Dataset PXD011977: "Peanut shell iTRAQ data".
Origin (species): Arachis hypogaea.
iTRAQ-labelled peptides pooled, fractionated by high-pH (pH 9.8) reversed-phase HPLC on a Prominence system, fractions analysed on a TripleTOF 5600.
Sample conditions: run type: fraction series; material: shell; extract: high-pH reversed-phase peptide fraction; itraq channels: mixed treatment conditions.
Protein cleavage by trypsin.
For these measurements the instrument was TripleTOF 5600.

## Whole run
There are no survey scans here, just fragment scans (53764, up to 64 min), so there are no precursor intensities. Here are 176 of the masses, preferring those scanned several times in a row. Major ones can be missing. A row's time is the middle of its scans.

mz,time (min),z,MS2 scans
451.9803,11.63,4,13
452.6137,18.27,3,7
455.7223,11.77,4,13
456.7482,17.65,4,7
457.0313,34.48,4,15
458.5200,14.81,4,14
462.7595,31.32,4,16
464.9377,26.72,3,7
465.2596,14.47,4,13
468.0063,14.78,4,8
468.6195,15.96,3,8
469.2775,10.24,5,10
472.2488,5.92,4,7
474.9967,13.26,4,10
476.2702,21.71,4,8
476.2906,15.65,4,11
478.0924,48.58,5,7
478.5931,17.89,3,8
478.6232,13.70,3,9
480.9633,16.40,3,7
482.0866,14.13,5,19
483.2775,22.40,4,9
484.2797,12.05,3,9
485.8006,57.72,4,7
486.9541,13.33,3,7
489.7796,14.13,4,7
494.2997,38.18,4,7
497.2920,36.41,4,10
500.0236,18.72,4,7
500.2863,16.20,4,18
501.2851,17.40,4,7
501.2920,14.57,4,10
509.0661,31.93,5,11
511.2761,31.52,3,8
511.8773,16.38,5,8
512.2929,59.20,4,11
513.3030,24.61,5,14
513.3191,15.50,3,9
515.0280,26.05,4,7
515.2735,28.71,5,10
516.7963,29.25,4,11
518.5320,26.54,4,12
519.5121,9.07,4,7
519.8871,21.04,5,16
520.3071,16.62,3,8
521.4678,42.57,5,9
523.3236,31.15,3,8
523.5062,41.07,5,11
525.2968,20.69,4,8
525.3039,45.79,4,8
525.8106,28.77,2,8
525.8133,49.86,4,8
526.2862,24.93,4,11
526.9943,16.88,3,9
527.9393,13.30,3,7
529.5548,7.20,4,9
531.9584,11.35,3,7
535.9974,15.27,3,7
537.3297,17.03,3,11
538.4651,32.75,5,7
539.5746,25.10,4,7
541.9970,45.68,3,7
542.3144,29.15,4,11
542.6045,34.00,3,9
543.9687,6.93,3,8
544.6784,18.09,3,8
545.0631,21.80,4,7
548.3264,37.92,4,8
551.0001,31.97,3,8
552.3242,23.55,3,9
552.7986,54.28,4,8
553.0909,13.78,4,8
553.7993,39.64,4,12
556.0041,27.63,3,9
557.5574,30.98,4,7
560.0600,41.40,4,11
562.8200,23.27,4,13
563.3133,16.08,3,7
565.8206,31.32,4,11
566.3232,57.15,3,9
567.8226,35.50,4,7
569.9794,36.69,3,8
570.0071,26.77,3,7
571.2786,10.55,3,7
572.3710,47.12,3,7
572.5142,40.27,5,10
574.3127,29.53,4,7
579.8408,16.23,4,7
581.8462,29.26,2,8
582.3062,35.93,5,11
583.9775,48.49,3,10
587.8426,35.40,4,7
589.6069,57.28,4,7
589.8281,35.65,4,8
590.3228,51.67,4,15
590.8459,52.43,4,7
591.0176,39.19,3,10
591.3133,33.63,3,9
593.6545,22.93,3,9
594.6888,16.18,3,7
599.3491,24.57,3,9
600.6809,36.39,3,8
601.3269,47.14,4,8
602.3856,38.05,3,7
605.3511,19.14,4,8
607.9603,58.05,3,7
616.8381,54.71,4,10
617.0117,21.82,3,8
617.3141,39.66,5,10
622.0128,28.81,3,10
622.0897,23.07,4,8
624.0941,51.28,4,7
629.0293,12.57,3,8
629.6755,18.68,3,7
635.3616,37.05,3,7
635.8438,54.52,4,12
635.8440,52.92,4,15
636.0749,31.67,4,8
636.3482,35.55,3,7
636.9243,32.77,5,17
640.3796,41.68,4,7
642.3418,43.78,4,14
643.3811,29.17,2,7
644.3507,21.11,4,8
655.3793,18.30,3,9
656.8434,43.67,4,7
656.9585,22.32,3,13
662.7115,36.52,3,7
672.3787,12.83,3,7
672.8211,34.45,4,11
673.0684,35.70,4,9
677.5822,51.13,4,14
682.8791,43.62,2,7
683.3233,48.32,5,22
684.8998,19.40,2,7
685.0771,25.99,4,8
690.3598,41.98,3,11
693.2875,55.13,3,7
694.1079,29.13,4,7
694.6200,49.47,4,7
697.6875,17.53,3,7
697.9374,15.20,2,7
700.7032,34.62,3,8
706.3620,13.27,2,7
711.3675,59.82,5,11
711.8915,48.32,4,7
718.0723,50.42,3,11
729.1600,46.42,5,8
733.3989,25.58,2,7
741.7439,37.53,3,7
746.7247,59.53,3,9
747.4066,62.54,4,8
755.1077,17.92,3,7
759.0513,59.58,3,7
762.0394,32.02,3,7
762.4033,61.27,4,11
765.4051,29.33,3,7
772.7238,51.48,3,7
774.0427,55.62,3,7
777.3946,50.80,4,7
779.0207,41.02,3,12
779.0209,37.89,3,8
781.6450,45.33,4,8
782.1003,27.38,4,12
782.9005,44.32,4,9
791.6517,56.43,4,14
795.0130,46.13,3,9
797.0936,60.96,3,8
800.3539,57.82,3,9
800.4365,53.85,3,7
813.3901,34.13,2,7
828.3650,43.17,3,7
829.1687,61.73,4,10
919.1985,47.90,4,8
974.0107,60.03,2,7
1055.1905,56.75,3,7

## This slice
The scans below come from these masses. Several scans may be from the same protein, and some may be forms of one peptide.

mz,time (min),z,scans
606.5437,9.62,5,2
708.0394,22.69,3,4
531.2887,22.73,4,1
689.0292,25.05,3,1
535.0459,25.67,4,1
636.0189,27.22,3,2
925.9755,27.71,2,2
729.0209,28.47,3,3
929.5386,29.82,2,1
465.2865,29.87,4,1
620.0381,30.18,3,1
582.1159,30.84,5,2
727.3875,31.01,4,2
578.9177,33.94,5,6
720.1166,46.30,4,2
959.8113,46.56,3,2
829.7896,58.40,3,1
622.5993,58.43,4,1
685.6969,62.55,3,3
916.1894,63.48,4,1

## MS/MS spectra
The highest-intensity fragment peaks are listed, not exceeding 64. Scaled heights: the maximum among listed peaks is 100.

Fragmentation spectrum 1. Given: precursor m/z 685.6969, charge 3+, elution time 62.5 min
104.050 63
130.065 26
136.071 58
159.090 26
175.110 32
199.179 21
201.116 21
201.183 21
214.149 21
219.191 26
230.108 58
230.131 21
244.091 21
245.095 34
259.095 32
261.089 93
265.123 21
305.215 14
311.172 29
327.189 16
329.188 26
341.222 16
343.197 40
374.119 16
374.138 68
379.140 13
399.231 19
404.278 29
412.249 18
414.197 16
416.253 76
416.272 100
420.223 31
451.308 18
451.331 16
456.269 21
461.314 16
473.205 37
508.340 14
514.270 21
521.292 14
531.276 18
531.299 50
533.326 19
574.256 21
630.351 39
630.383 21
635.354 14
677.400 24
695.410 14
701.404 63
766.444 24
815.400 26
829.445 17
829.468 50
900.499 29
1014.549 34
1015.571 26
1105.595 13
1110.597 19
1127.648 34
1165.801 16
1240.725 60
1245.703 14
Marked peaks:
| m/z | ion |
|---|---|
| 245.095 | b2 |
| 341.222 | int. LLN |
| 343.197 | int. TQI |
| 374.138 | b3 |
| 399.231 | y4-NH3 |
| 414.197 | int. QAVD |
| 473.205 | b4 |
| 514.270 | y5-NH3 |
| 531.299 | y5 |
| 574.256 | b5 |
| 630.351 | y6 |
| 677.400 | y13 2+ |
| 701.404 | y7 |
| 815.400 | b7 |
| 829.445 | y8 |
| 900.499 | y9 |
| 1014.549 | y10 |
| 1110.597 | y11-NH3 |
| 1240.725 | y12 |
Ranked matches:
1) [Acetyl]-AMEVTQILLNAQAVDGALR (prob. 99%)
Protein: Importin N-terminal domain-containing protein (Ahy_B03g064605, A0A444ZZX6)

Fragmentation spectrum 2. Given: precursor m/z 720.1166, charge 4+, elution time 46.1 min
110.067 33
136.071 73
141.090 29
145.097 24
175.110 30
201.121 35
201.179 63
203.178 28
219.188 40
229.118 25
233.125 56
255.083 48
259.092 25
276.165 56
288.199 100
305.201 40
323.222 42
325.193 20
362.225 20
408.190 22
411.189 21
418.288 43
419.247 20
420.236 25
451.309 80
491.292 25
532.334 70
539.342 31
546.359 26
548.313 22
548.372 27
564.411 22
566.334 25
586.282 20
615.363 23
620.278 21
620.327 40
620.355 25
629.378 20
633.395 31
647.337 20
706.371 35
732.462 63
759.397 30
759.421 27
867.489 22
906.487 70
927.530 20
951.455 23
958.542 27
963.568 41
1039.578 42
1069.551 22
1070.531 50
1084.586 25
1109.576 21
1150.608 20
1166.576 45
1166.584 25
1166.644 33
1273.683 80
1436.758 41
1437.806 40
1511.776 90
Marked peaks:
| m/z | ion |
|---|---|
| 288.199 | y2 |
| 546.359 | b2 |
| 633.395 | b3 |
| 732.462 | b4 |
| 759.397 | y6 |
| 906.487 | y7 |
| 1039.578 | b7-H2O |
| 1069.551 | y8 |
| 1166.576 | y20 2+ |
| 1166.584 | y9 |
| 1273.683 | b9-H2O |
| 1436.758 | b10-H2O |
| 1511.776 | b11 |
Ranked matches:
1) [iTRAQ8plex]-LQSVHSTFSYGVTPYFLENDIR (prob. 90%)
Protein: Uncharacterized protein (Ahy_A05g021779, A0A445CYG4)

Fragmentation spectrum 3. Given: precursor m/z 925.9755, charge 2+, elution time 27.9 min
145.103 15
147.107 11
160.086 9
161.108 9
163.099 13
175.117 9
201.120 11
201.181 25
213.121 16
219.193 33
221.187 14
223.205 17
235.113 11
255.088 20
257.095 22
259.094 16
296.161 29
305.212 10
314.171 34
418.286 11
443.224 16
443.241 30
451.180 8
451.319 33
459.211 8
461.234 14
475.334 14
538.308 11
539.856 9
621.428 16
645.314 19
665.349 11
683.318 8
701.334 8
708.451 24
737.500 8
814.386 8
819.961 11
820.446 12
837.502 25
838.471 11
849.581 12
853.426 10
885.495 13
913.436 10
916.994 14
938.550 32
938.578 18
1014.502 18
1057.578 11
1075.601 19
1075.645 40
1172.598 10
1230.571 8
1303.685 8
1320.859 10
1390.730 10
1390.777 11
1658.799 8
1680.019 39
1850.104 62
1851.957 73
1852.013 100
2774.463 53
Marked peaks:
| m/z | ion |
|---|---|
| 213.121 | b2 |
| 296.161 | b3-H2O |
| 305.212 | tag ion |
| 314.171 | b3 |
| 443.224 | b4-H2O |
| 451.180 | int. TFSD |
| 451.319 | y1 |
| 461.234 | b4 |
| 538.308 | y7 2+ |
| 621.428 | y3 |
| 708.451 | y4 |
| 837.502 | y5 |
| 913.436 | b8 |
| 916.994 | p-H2O 2+ |
| 938.550 | y6 |
| 1014.502 | b9 |
| 1057.578 | y7-H2O |
| 1075.601 | y7 |
| 1230.571 | b11 |
| 1390.730 | y10 |
Ranked matches:
1) [Acetyl]-AVTFSDLHTESGLK[iTRAQ8plex] (prob. 99%)
Protein: Translation elongation factor EF1B beta/delta subunit guanine nucleotide exchange domain-containing protein (Ahy_B03g068326, A0A445A9D0)

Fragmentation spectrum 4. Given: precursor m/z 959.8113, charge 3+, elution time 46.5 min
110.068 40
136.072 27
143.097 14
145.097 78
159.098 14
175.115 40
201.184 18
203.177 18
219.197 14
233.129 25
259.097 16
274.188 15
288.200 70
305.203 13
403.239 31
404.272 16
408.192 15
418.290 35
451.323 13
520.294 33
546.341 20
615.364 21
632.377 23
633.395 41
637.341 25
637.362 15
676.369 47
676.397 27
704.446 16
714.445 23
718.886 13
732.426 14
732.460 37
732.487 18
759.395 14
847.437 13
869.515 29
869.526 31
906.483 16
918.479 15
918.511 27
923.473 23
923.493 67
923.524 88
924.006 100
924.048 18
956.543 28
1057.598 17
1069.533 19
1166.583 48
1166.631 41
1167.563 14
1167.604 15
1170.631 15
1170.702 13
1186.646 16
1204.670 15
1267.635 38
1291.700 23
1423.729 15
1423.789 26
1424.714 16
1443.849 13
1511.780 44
The same neutral mass as scan 2, in a different charge state and at about the same time. Recurring here: scan 2's b3, b4, b11, y2, y6, y7, y8 and y9.
Marked peaks:
| m/z | ion |
|---|---|
| 110.068 | immonium H |
| 288.200 | y2 |
| 408.192 | int. PYF |
| 418.290 | b1 |
| 520.294 | b7-H2O 2+ |
| 633.395 | b3 |
| 637.341 | b9-H2O 2+ |
| 714.445 | b4-H2O |
| 718.886 | b10-H2O 2+ |
| 732.460 | b4 |
| 759.395 | y6 |
| 847.437 | b13-H2O 2+ |
| 869.515 | b5 |
| 906.483 | y7 |
| 956.543 | b6 |
| 1057.598 | b7 |
| 1069.533 | y8 |
| 1166.583 | y9 |
| 1186.646 | b8-H2O |
| 1204.670 | b8 |
| 1267.635 | y10 |
| 1291.700 | b9 |
| 1423.729 | y12 |
| 1511.780 | b11 |
Ranked matches:
1) [iTRAQ8plex]-LQSVHSTFSYGVTPYFLENDIR (prob. 99%)
Protein: Uncharacterized protein (Ahy_A05g021779, A0A445CYG4)

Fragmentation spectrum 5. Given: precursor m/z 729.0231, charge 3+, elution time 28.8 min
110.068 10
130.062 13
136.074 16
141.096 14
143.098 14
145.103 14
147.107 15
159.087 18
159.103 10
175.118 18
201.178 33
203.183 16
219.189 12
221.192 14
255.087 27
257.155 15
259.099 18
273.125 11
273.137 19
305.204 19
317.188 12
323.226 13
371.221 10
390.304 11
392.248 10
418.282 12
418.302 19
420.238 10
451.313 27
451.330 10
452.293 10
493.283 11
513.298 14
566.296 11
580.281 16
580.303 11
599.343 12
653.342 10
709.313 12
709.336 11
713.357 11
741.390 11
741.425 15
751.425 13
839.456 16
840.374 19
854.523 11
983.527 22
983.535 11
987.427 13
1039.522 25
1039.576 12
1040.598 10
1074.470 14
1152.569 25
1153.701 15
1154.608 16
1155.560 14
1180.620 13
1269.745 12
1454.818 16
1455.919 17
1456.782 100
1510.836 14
Marked peaks:
| m/z | ion |
|---|---|
| 110.068 | immonium H |
| 136.074 | immonium Y |
| 175.118 | y1 |
| 257.155 | b2 2+ |
| 371.221 | b4 2+ |
| 580.281 | y5 |
| 709.336 | y6 |
| 741.425 | b4 |
| 840.374 | y7 |
| 983.535 | b6 |
| 987.427 | y8 |
| 1074.470 | y9 |
| 1180.620 | b8-H2O |
Ranked matches:
1) [iTRAQ8plex]-HAVELEQSFMEGAYNR (prob. 99%)
Protein: CSN8/PSMD8/EIF3K domain-containing protein (Ahy_B03g062131, A0A444ZT53)

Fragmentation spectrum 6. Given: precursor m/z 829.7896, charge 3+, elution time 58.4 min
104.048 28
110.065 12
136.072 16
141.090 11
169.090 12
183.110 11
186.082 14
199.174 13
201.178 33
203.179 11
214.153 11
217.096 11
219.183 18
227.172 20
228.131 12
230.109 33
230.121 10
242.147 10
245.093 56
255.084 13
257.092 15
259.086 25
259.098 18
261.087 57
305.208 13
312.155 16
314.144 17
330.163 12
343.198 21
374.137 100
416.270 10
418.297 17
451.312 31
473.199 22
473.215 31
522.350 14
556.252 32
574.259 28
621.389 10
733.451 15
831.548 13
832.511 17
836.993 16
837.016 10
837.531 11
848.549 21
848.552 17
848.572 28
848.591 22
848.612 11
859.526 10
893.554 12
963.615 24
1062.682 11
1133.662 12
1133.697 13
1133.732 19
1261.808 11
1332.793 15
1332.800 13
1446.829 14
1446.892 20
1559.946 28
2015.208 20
Relative to scan 1, this peptide measures about 432.28 Da heavier. Shared peaks include that scan's b2, b3, b4 and b5. Shifted by that mass, divided by the ion's charge: that scan's y7 to 1133.697 (y8 here), y9 to 1332.793 (y10 here), y10 to 1446.829 (y11 here), y13 2+ to 893.554 (y14 2+ here).
Marked peaks:
| m/z | ion |
|---|---|
| 245.093 | b2 |
| 314.144 | int. NAQ |
| 343.198 | int. TQI |
| 374.137 | b3 |
| 416.270 | y5-NH3 2+ |
| 451.312 | y1 |
| 473.199 | b4 |
| 556.252 | b5-H2O |
| 574.259 | b5 |
| 831.548 | y5-NH3 |
| 836.993 | y13 2+ |
| 848.572 | y5 |
| 893.554 | y14 2+ |
| 1133.697 | y8 |
| 1332.793 | y10 |
| 1446.829 | y11 |
| 1559.946 | y12 |
| 2015.208 | y16 |
Ranked matches:
1) [Acetyl]-AMEVTQILLNAQAVDGALRK[iTRAQ8plex] (prob. 99%)
Protein: Importin N-terminal domain-containing protein (Ahy_B03g064605, A0A444ZZX6)

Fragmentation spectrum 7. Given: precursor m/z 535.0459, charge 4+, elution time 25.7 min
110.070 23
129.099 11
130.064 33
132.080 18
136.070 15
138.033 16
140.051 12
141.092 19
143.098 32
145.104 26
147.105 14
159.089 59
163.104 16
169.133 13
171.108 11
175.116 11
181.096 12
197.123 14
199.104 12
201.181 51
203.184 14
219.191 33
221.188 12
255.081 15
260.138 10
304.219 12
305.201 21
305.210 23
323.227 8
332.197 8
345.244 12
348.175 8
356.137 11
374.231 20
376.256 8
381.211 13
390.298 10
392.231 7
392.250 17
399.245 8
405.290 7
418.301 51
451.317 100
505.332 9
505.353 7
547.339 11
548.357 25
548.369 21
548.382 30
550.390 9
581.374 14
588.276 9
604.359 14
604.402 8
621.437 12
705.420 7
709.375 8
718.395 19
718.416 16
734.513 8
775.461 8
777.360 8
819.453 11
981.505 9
Marked peaks:
| m/z | ion |
|---|---|
| 159.089 | immonium W |
| 305.210 | tag ion |
| 332.197 | y3 2+ |
| 390.298 | a1 |
| 418.301 | b1 |
| 451.317 | y1 |
| 547.339 | b2 |
| 548.369 | y2 |
| 604.359 | b3 |
| 718.395 | b4 |
| 819.453 | b5 |
Ranked matches:
1) [iTRAQ8plex]-LEGNTPTVTWADPK[iTRAQ8plex] (prob. 99%)
Protein: RRM domain-containing protein (Ahy_A02g009677, A0A445EHN5)

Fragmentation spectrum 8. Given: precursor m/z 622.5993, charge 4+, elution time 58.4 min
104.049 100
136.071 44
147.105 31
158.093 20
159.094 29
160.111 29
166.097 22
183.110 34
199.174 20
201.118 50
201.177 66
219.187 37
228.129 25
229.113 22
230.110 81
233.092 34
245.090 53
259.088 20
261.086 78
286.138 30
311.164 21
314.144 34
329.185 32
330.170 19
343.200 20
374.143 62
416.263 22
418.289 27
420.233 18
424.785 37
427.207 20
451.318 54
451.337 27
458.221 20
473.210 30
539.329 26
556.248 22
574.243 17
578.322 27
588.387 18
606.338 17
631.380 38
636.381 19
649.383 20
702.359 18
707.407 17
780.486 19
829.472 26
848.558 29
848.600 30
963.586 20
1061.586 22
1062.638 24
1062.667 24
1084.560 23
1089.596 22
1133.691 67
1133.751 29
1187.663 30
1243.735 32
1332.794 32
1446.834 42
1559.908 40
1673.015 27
The same neutral mass as scan 6, at another charge and at about the same time. The peaks in common include that scan's b3, b4, y1, y5, y8, y10 and y11.
Marked peaks:
| m/z | ion |
|---|---|
| 286.138 | int. AVD |
| 314.144 | int. NAQ |
| 329.185 | int. VTQ |
| 343.200 | int. TQI |
| 374.143 | b3 |
| 416.263 | y5-NH3 2+ |
| 424.785 | y5 2+ |
| 451.318 | y1 |
| 458.221 | int. EVTQ |
| 473.210 | b4 |
| 556.248 | b5-H2O |
| 574.243 | b5 |
| 631.380 | y9 2+ |
| 848.558 | y5 |
| 963.586 | y6 |
| 1062.667 | y7 |
| 1133.691 | y8 |
| 1187.663 | y19 2+ |
| 1243.735 | y9-H2O |
| 1332.794 | y10 |
| 1446.834 | y11 |
| 1559.908 | y12 |
| 1673.015 | y13 |
Ranked matches:
1) [Acetyl]-AMEVTQILLNAQAVDGALRK[iTRAQ8plex] (prob. 99%)
Protein: Importin N-terminal domain-containing protein (Ahy_B03g064605, A0A444ZZX6)

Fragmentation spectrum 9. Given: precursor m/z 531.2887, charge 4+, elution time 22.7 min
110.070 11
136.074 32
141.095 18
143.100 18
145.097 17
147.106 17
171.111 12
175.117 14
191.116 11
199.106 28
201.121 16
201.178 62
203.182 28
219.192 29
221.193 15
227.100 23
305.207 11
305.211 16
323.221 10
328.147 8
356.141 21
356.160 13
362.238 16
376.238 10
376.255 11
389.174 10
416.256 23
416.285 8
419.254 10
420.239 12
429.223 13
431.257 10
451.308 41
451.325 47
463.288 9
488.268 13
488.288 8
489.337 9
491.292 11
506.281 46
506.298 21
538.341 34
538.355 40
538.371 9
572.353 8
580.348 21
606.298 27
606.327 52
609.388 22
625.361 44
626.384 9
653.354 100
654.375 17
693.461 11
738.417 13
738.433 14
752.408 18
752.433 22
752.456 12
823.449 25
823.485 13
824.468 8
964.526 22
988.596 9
Marked peaks:
| m/z | ion |
|---|---|
| 305.211 | tag ion |
| 362.238 | b1 |
| 431.257 | b2-H2O |
| 451.325 | y1 |
| 488.268 | b3-H2O |
| 506.281 | b3 |
| 538.355 | y2 |
| 609.388 | y3 |
| 625.361 | a4 |
| 653.354 | b4 |
| 738.433 | y4 |
| 752.433 | b5 |
| 823.449 | b6 |
| 964.526 | y6 |
Ranked matches:
1) [iTRAQ8plex]-GSGFVAFSTPEEASK[iTRAQ8plex] (prob. 99%)
Protein: Polyadenylate-binding protein (Ahy_B09g099273, A0A444XTB3)

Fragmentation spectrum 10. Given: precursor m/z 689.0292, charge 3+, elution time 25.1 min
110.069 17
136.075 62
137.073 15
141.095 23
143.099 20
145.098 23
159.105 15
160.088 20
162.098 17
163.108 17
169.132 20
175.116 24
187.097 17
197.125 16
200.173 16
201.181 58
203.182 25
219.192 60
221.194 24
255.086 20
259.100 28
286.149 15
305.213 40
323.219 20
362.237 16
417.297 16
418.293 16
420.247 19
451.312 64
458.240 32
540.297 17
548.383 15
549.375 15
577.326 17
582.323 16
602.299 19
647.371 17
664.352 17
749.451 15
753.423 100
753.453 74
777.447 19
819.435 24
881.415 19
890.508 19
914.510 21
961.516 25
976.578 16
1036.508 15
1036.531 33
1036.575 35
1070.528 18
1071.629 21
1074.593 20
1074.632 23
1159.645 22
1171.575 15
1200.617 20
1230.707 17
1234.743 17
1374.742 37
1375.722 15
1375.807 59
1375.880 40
Marked peaks:
| m/z | ion |
|---|---|
| 136.075 | immonium Y |
| 175.116 | y1 |
| 286.149 | y2-H2O |
| 305.213 | tag ion |
| 362.237 | b1 |
| 458.240 | y4 |
| 577.326 | b3 |
| 664.352 | b4 |
| 749.451 | a5 |
| 753.423 | y7 |
| 777.447 | b5 |
| 1036.531 | b8 |
Ranked matches:
1) [iTRAQ8plex]-GQSSISGDYIPVVPGER (prob. 99%)
Protein: CG-1 domain-containing protein (Ahy_A10g050816, A0A445BAK6)

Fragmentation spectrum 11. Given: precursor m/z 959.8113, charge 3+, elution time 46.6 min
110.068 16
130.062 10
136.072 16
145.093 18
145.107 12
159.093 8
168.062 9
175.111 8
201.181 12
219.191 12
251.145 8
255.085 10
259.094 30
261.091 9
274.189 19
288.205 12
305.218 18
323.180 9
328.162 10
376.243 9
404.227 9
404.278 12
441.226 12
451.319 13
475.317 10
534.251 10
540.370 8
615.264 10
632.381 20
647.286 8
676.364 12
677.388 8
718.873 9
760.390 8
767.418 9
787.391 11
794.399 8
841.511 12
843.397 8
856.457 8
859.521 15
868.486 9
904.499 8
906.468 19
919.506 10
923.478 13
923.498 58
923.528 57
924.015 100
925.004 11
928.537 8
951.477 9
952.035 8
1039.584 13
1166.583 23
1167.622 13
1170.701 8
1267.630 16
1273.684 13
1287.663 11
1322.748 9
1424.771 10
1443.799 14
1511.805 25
Same precursor as scan 4 and at about the same time. Recurring here: scan 4's b11, y2, y7, y9 and y10.
Marked peaks:
| m/z | ion |
|---|---|
| 110.068 | immonium H |
| 288.205 | y2 |
| 718.873 | b10-H2O 2+ |
| 856.457 | b13 2+ |
| 906.468 | y7 |
| 1039.584 | b7-H2O |
| 1166.583 | y9 |
| 1267.630 | y10 |
| 1273.684 | b9-H2O |
| 1511.805 | b11 |
Ranked matches:
1) [iTRAQ8plex]-LQSVHSTFSYGVTPYFLENDIR (prob. 60%)
2) anything else (prob. 40%)
Protein: Uncharacterized protein (Ahy_A05g021779, A0A445CYG4), if the peptide is right

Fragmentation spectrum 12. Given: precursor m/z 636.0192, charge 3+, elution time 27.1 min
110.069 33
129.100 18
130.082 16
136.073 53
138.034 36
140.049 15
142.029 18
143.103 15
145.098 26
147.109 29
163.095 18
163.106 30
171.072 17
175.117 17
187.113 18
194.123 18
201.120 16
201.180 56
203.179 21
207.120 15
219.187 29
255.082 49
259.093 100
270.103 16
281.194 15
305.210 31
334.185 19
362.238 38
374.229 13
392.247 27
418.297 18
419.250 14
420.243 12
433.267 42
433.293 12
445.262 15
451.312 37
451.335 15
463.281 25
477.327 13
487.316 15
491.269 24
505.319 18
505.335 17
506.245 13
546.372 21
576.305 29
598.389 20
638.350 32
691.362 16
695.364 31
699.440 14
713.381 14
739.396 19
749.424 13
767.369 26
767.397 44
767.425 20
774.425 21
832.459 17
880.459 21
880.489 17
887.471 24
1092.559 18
Marked peaks:
| m/z | ion |
|---|---|
| 362.238 | b1 |
| 451.312 | y1 |
| 463.281 | a2 |
| 491.269 | b2 |
| 598.389 | y2 |
| 638.350 | b3 |
| 699.440 | y3 |
| 739.396 | a4 |
| 767.397 | b4 |
| 880.459 | b5 |
Ranked matches:
1) [iTRAQ8plex]-GEFELAQQTFK[iTRAQ8plex] (prob. 99%)
Protein: Uncharacterized protein (Ahy_B03g065430, A0A445A1L1)

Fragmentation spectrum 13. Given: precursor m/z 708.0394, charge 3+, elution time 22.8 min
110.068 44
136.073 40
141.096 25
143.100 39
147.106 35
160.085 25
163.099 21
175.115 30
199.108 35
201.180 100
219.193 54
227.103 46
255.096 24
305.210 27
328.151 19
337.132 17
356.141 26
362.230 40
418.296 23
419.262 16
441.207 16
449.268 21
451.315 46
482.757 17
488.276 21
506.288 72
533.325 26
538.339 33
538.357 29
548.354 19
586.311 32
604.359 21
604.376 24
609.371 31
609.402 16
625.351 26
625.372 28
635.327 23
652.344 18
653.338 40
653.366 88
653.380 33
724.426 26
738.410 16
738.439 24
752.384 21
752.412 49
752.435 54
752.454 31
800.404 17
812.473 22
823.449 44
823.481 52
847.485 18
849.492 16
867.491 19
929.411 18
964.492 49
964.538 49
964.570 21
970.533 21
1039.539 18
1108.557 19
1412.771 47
The same neutral mass as scan 9, in a different charge state and at about the same time. Recurring here: scan 9's b3, b4, b5, b6, y1, y2, y4 and y6.
Marked peaks:
| m/z | ion |
|---|---|
| 328.151 | int. TPE |
| 362.230 | b1 |
| 449.268 | b2 |
| 451.315 | y1 |
| 482.757 | y6 2+ |
| 488.276 | b3-H2O |
| 506.288 | b3 |
| 538.357 | y2 |
| 653.366 | b4 |
| 738.439 | y4 |
| 752.435 | b5 |
| 800.404 | y12-NH3 2+ |
| 823.449 | b6 |
| 964.538 | y6 |
| 970.533 | b7 |
| 1039.539 | b8-H2O |
Ranked matches:
1) [iTRAQ8plex]-GSGFVAFSTPEEASK[iTRAQ8plex] (prob. 99%)
Protein: Polyadenylate-binding protein (Ahy_B09g099273, A0A444XTB3)

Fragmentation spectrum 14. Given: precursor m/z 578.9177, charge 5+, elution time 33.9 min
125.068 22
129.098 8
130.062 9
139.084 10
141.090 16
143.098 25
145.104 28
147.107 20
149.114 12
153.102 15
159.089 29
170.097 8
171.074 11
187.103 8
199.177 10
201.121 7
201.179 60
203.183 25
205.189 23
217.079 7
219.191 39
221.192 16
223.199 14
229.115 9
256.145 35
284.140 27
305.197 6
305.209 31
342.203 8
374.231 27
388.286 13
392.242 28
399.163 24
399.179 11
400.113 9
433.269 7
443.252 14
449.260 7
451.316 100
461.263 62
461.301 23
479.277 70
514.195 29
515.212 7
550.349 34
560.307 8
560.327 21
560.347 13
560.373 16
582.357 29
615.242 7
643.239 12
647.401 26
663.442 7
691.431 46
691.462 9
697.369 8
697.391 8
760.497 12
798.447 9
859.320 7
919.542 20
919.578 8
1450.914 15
Marked peaks:
| m/z | ion |
|---|---|
| 159.089 | immonium W |
| 342.203 | int. LLD |
| 392.242 | b1 |
| 451.316 | y1 |
| 461.263 | b2-H2O |
| 479.277 | b2 |
| 514.195 | int. PWDD |
| 550.349 | a3 |
| 560.327 | b3-H2O |
| 582.357 | y2 |
| 643.239 | int. PWDDE |
| 647.401 | int. DVK[iTRAQ8plex] |
| 691.431 | b4 |
| 697.391 | y3 |
| 798.447 | y4 |
| 919.542 | b6 |
| 1450.914 | b8 |
Ranked matches:
1) [iTRAQ8plex]-SSVLLDVK[iTRAQ8plex]PWDDETDMK[iTRAQ8plex] (prob. 99%)
Protein: Translation elongation factor EF1B beta/delta subunit guanine nucleotide exchange domain-containing protein (Ahy_B03g068326, A0A445A9D0)

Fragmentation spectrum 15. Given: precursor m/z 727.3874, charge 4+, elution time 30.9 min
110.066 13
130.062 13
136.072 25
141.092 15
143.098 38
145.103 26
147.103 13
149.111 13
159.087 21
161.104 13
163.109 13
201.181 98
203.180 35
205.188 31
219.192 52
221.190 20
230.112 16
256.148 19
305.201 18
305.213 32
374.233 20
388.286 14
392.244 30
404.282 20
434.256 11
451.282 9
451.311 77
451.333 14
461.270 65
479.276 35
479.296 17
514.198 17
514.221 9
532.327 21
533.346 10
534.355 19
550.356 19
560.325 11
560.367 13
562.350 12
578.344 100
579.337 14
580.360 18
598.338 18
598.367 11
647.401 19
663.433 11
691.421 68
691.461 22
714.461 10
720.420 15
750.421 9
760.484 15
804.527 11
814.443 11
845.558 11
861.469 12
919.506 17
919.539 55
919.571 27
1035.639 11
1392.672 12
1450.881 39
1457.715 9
Relative to scan 14, the neutral mass is about 15.97 Da heavier. Recurring here: scan 14's b1, b2, b4, b6 and y1.
Marked peaks:
| m/z | ion |
|---|---|
| 305.213 | tag ion |
| 392.244 | b1 |
| 451.282 | a2 |
| 451.311 | y1 |
| 461.270 | b2-H2O |
| 479.276 | b2 |
| 534.355 | y2-CH4SO |
| 550.356 | a3 |
| 560.325 | b3-H2O |
| 578.344 | b3 |
| 647.401 | int. DVK[iTRAQ8plex] |
| 663.433 | a4 |
| 691.421 | b4 |
| 760.484 | int. LDVK[iTRAQ8plex] |
| 804.527 | b5 |
| 814.443 | y4 |
| 919.539 | b6 |
| 1450.881 | b8 |
Ranked matches:
1) [iTRAQ8plex]-SSVLLDVK[iTRAQ8plex]PWDDETDM[Oxidation]K[iTRAQ8plex] (prob. 98%)
Protein: Translation elongation factor EF1B beta/delta subunit guanine nucleotide exchange domain-containing protein (Ahy_B03g068326, A0A445A9D0)

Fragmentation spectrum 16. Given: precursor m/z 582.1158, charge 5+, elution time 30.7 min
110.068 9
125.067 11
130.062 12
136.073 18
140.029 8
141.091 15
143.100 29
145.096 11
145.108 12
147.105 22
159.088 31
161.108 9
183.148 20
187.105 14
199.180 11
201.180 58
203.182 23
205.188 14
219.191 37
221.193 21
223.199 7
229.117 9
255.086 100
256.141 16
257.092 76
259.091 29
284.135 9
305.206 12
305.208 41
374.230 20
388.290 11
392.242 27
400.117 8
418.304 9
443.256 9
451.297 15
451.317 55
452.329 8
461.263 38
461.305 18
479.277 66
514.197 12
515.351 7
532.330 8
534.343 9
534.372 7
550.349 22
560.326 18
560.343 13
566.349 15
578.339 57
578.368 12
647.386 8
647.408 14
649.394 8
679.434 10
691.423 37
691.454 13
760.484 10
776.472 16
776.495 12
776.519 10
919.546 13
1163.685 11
Same neutral mass as scan 15, in a different charge state and at about the same time. Recurring here: scan 15's b1, b2, b3, b4, b6 and y1.
Marked peaks:
| m/z | ion |
|---|---|
| 159.088 | immonium W |
| 305.208 | tag ion |
| 392.242 | b1 |
| 451.317 | y1 |
| 461.263 | b2-H2O |
| 479.277 | b2 |
| 550.349 | a3 |
| 560.343 | b3-H2O |
| 578.339 | b3 |
| 691.423 | b4 |
| 760.484 | int. LDVK[iTRAQ8plex] |
| 919.546 | b6 |
Ranked matches:
1) [iTRAQ8plex]-SSVLLDVK[iTRAQ8plex]PWDDETDM[Oxidation]K[iTRAQ8plex] (prob. 90%)
Protein: Translation elongation factor EF1B beta/delta subunit guanine nucleotide exchange domain-containing protein (Ahy_B03g068326, A0A445A9D0)

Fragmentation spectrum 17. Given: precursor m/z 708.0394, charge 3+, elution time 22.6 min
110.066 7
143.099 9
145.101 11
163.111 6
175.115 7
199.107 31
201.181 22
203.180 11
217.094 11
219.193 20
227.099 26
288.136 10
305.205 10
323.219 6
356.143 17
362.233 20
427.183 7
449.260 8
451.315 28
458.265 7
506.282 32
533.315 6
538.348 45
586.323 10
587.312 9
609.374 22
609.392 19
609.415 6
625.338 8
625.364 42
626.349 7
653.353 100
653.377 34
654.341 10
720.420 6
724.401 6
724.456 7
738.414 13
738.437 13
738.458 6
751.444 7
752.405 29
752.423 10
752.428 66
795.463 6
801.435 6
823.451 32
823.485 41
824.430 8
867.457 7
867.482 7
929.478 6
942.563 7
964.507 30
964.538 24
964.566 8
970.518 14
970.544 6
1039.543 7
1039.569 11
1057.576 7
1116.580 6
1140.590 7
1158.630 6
The same precursor as scan 13 and at about the same time. Recurring here: that scan's b4, b5, b6, b7, y1, y2, y4 and y6.
Marked peaks:
| m/z | ion |
|---|---|
| 356.143 | int. PEE |
| 362.233 | b1 |
| 427.183 | int. PEEA |
| 449.260 | b2 |
| 451.315 | y1 |
| 506.282 | b3 |
| 538.348 | y2 |
| 609.392 | y3 |
| 653.353 | b4 |
| 720.420 | y4-H2O |
| 738.437 | y4 |
| 752.423 | b5 |
| 795.463 | a6 |
| 823.451 | b6 |
| 867.482 | y5 |
| 964.538 | y6 |
| 970.518 | b7 |
| 1039.543 | b8-H2O |
| 1057.576 | b8 |
| 1140.590 | b9-H2O |
| 1158.630 | b9 |
Ranked matches:
1) [iTRAQ8plex]-GSGFVAFSTPEEASK[iTRAQ8plex] (prob. 99%)
Protein: Polyadenylate-binding protein (Ahy_B09g099273, A0A444XTB3)

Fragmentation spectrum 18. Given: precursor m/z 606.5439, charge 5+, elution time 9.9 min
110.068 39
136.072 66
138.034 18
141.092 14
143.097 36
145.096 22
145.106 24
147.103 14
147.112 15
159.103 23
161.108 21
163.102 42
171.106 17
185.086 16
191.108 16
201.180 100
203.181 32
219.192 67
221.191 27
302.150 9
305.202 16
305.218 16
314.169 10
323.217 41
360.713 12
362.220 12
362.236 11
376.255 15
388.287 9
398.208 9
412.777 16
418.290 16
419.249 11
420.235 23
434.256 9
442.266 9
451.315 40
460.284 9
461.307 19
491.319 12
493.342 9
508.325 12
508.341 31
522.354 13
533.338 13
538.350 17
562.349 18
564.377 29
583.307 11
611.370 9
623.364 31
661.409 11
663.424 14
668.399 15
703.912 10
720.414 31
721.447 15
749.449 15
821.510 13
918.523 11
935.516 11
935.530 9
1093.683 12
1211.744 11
Marked peaks:
| m/z | ion |
|---|---|
| 362.220 | y4-NH3 2+ |
| 412.777 | b2 2+ |
| 451.315 | y1 |
| 461.307 | b3 2+ |
| 538.350 | y2 |
| 611.370 | b6 2+ |
| 668.399 | b7 2+ |
| 703.912 | b8 2+ |
| 1093.683 | b5 |
Ranked matches:
1) [iTRAQ8plex]-SK[iTRAQ8plex]PTAQNAVAEGQPLTSTTSK[iTRAQ8plex] (prob. 90%)
Protein: RanBP2-type domain-containing protein (Ahy_B05g075303, A0A444Z0V7)

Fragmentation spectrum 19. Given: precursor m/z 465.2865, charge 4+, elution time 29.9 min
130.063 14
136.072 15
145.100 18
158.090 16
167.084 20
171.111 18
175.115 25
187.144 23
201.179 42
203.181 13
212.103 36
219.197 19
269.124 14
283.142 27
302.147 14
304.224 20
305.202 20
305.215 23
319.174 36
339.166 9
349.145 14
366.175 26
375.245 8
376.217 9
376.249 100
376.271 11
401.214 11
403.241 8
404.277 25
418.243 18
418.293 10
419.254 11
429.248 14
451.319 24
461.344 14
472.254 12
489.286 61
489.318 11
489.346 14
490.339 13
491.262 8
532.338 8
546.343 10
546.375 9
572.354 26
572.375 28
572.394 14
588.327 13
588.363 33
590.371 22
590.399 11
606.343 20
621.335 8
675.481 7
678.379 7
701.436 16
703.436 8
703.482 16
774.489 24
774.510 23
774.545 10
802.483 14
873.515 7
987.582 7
Marked peaks:
| m/z | ion |
|---|---|
| 158.090 | y1-NH3 |
| 283.142 | int. APN |
| 302.147 | y3-NH3 |
| 305.215 | tag ion |
| 319.174 | y3 |
| 376.249 | b1 |
| 401.214 | y4-NH3 |
| 418.243 | y4 |
| 461.344 | a2 |
| 472.254 | y5-NH3 |
| 489.286 | y5 |
| 489.346 | b2 |
| 572.375 | b3-H2O |
| 701.436 | y7 |
| 703.482 | b4 |
| 774.510 | b5 |
| 802.483 | y8 |
| 873.515 | y9 |
| 987.582 | y10 |
Ranked matches:
1) [iTRAQ8plex]-AITLAPNATIVAVGSR (prob. 99%)
Protein: Uncharacterized protein (Ahy_A05g021779, A0A445CYG4)

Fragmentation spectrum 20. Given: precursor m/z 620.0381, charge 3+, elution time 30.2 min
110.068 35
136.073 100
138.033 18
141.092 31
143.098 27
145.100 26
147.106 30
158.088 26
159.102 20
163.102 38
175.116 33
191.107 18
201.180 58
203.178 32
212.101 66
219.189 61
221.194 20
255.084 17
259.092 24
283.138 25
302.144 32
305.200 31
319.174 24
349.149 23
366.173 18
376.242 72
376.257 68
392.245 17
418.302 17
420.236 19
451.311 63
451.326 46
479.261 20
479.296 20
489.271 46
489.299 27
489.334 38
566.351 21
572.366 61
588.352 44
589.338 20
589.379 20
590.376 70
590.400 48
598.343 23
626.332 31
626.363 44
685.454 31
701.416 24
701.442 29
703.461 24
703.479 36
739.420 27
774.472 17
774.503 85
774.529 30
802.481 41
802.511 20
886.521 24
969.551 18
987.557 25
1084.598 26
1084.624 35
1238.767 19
The same neutral mass as scan 19, at another charge and at about the same time. Recurring here: scan 19's b1, b2, b5, y3, y7 and y8.
Marked peaks:
| m/z | ion |
|---|---|
| 175.116 | y1 |
| 283.138 | int. APN |
| 302.144 | y3-NH3 |
| 319.174 | y3 |
| 376.257 | b1 |
| 489.271 | y5 |
| 489.334 | b2 |
| 572.366 | b3-H2O |
| 588.352 | y6 |
| 590.376 | b3 |
| 626.363 | y13-NH3 2+ |
| 685.454 | b4-H2O |
| 701.442 | y7 |
| 703.461 | b4 |
| 774.503 | b5 |
| 802.481 | y8 |
| 969.551 | y10-H2O |
| 987.557 | y10 |
| 1084.598 | y11 |
Ranked matches:
1) [iTRAQ8plex]-AITLAPNATIVAVGSR (prob. 99%)
Protein: Uncharacterized protein (Ahy_A05g021779, A0A445CYG4)

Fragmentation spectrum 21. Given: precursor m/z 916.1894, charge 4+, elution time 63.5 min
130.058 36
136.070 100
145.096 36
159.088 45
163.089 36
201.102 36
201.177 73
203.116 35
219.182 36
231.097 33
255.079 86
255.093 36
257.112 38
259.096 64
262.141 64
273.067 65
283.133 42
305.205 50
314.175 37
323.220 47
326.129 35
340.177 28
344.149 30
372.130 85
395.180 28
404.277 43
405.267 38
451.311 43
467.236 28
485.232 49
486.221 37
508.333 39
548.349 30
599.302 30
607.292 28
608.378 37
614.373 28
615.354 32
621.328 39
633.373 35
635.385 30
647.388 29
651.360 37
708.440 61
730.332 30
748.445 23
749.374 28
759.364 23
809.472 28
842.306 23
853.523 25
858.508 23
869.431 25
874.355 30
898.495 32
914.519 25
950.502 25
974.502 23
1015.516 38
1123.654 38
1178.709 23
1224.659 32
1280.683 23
Marked peaks: no ion series assigned
Ranked matches: unidentified

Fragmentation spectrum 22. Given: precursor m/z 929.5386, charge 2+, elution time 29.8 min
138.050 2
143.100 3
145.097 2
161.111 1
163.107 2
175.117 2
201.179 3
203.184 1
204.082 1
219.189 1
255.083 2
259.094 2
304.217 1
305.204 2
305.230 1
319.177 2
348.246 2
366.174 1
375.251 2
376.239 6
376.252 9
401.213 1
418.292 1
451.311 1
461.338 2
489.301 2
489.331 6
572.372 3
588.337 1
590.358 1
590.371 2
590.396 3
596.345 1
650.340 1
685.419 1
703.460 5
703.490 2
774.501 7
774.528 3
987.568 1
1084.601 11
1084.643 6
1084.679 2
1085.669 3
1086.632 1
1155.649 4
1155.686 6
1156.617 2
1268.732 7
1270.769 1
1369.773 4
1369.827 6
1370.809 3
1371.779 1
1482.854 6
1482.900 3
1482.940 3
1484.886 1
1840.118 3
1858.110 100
The same neutral mass as scan 20, in a different charge state and at about the same time. Shared peaks include scan 20's b3, b4, b5, y1, y3, y6, y10 and y11.
Marked peaks:
| m/z | ion |
|---|---|
| 175.117 | y1 |
| 319.177 | y3 |
| 376.252 | b1 |
| 401.213 | y4-NH3 |
| 461.338 | a2 |
| 489.331 | b2 |
| 572.372 | b3-H2O |
| 588.337 | y6 |
| 590.371 | b3 |
| 703.460 | b4 |
| 774.501 | b5 |
| 987.568 | y10 |
| 1084.601 | y11 |
| 1155.649 | y12 |
| 1268.732 | y13 |
| 1270.769 | b10 |
| 1369.773 | y14 |
| 1369.827 | b11 |
| 1482.854 | y15 |
Ranked matches:
1) [iTRAQ8plex]-AITLAPNATIVAVGSR (prob. 99%)
Protein: Uncharacterized protein (Ahy_A05g021779, A0A445CYG4)

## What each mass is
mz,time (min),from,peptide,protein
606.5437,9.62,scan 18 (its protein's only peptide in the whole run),[iTRAQ8plex]-SK[iTRAQ8plex]PTAQNAVAEGQPLTSTTSK[iTRAQ8plex],RanBP2-type domain-containing protein (A0A444Z0V7) (rests on one peptide)
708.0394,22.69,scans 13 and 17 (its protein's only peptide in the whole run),[iTRAQ8plex]-GSGFVAFSTPEEASK[iTRAQ8plex],Polyadenylate-binding protein (A0A444XTB3) (rests on one peptide)
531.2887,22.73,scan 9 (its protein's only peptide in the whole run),[iTRAQ8plex]-GSGFVAFSTPEEASK[iTRAQ8plex],Polyadenylate-binding protein (A0A444XTB3) (rests on one peptide)
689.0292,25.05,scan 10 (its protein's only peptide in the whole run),[iTRAQ8plex]-GQSSISGDYIPVVPGER,CG-1 domain-containing protein (A0A445BAK6) (rests on one peptide)
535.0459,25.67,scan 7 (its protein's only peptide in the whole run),[iTRAQ8plex]-LEGNTPTVTWADPK[iTRAQ8plex],RRM domain-containing protein (A0A445EHN5) (rests on one peptide)
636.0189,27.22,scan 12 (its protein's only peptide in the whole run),[iTRAQ8plex]-GEFELAQQTFK[iTRAQ8plex],Uncharacterized protein (A0A445A1L1) (rests on one peptide)
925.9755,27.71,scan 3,[Acetyl]-AVTFSDLHTESGLK[iTRAQ8plex],Translation elongation factor EF1B beta/delta subunit guanine nucleotide exchange domain-containing protein (A0A445A9D0)
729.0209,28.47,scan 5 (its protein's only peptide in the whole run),[iTRAQ8plex]-HAVELEQSFMEGAYNR,CSN8/PSMD8/EIF3K domain-containing protein (A0A444ZT53) (rests on one peptide)
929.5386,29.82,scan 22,[iTRAQ8plex]-AITLAPNATIVAVGSR,Uncharacterized protein (A0A445CYG4)
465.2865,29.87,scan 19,[iTRAQ8plex]-AITLAPNATIVAVGSR,Uncharacterized protein (A0A445CYG4)
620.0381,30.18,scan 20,[iTRAQ8plex]-AITLAPNATIVAVGSR,Uncharacterized protein (A0A445CYG4)
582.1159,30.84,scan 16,[iTRAQ8plex]-SSVLLDVK[iTRAQ8plex]PWDDETDM[Oxidation]K[iTRAQ8plex],Translation elongation factor EF1B beta/delta subunit guanine nucleotide exchange domain-containing protein (A0A445A9D0)
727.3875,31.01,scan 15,[iTRAQ8plex]-SSVLLDVK[iTRAQ8plex]PWDDETDM[Oxidation]K[iTRAQ8plex],Translation elongation factor EF1B beta/delta subunit guanine nucleotide exchange domain-containing protein (A0A445A9D0)
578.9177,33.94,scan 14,[iTRAQ8plex]-SSVLLDVK[iTRAQ8plex]PWDDETDMK[iTRAQ8plex],Translation elongation factor EF1B beta/delta subunit guanine nucleotide exchange domain-containing protein (A0A445A9D0)
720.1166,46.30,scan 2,[iTRAQ8plex]-LQSVHSTFSYGVTPYFLENDIR,Uncharacterized protein (A0A445CYG4)
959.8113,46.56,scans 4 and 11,[iTRAQ8plex]-LQSVHSTFSYGVTPYFLENDIR,Uncharacterized protein (A0A445CYG4)
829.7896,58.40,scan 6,[Acetyl]-AMEVTQILLNAQAVDGALRK[iTRAQ8plex],Importin N-terminal domain-containing protein (A0A444ZZX6)
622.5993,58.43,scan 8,[Acetyl]-AMEVTQILLNAQAVDGALRK[iTRAQ8plex],Importin N-terminal domain-containing protein (A0A444ZZX6)
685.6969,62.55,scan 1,[Acetyl]-AMEVTQILLNAQAVDGALR,Importin N-terminal domain-containing protein (A0A444ZZX6)
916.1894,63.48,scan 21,unknown,-

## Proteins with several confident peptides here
- Scans 1, 6 and 8: 2 peptides of Importin N-terminal domain-containing protein (Ahy_B03g064605, A0A444ZZX6). These scans cover residues 84-103 of its 952 residues.
- Scans 2, 4, 19, 20 and 22: 2 peptides of Uncharacterized protein (Ahy_A05g021779, A0A445CYG4). These scans cover residues 25-40 and 154-175 of its 362 residues. Scan 11 may belong here too.
- Scans 3, 14, 15 and 16: 2 peptides of Translation elongation factor EF1B beta/delta subunit guanine nucleotide exchange domain-containing protein (Ahy_B03g068326, A0A445A9D0). These scans cover residues 2-15 and 134-150 of its 222 residues.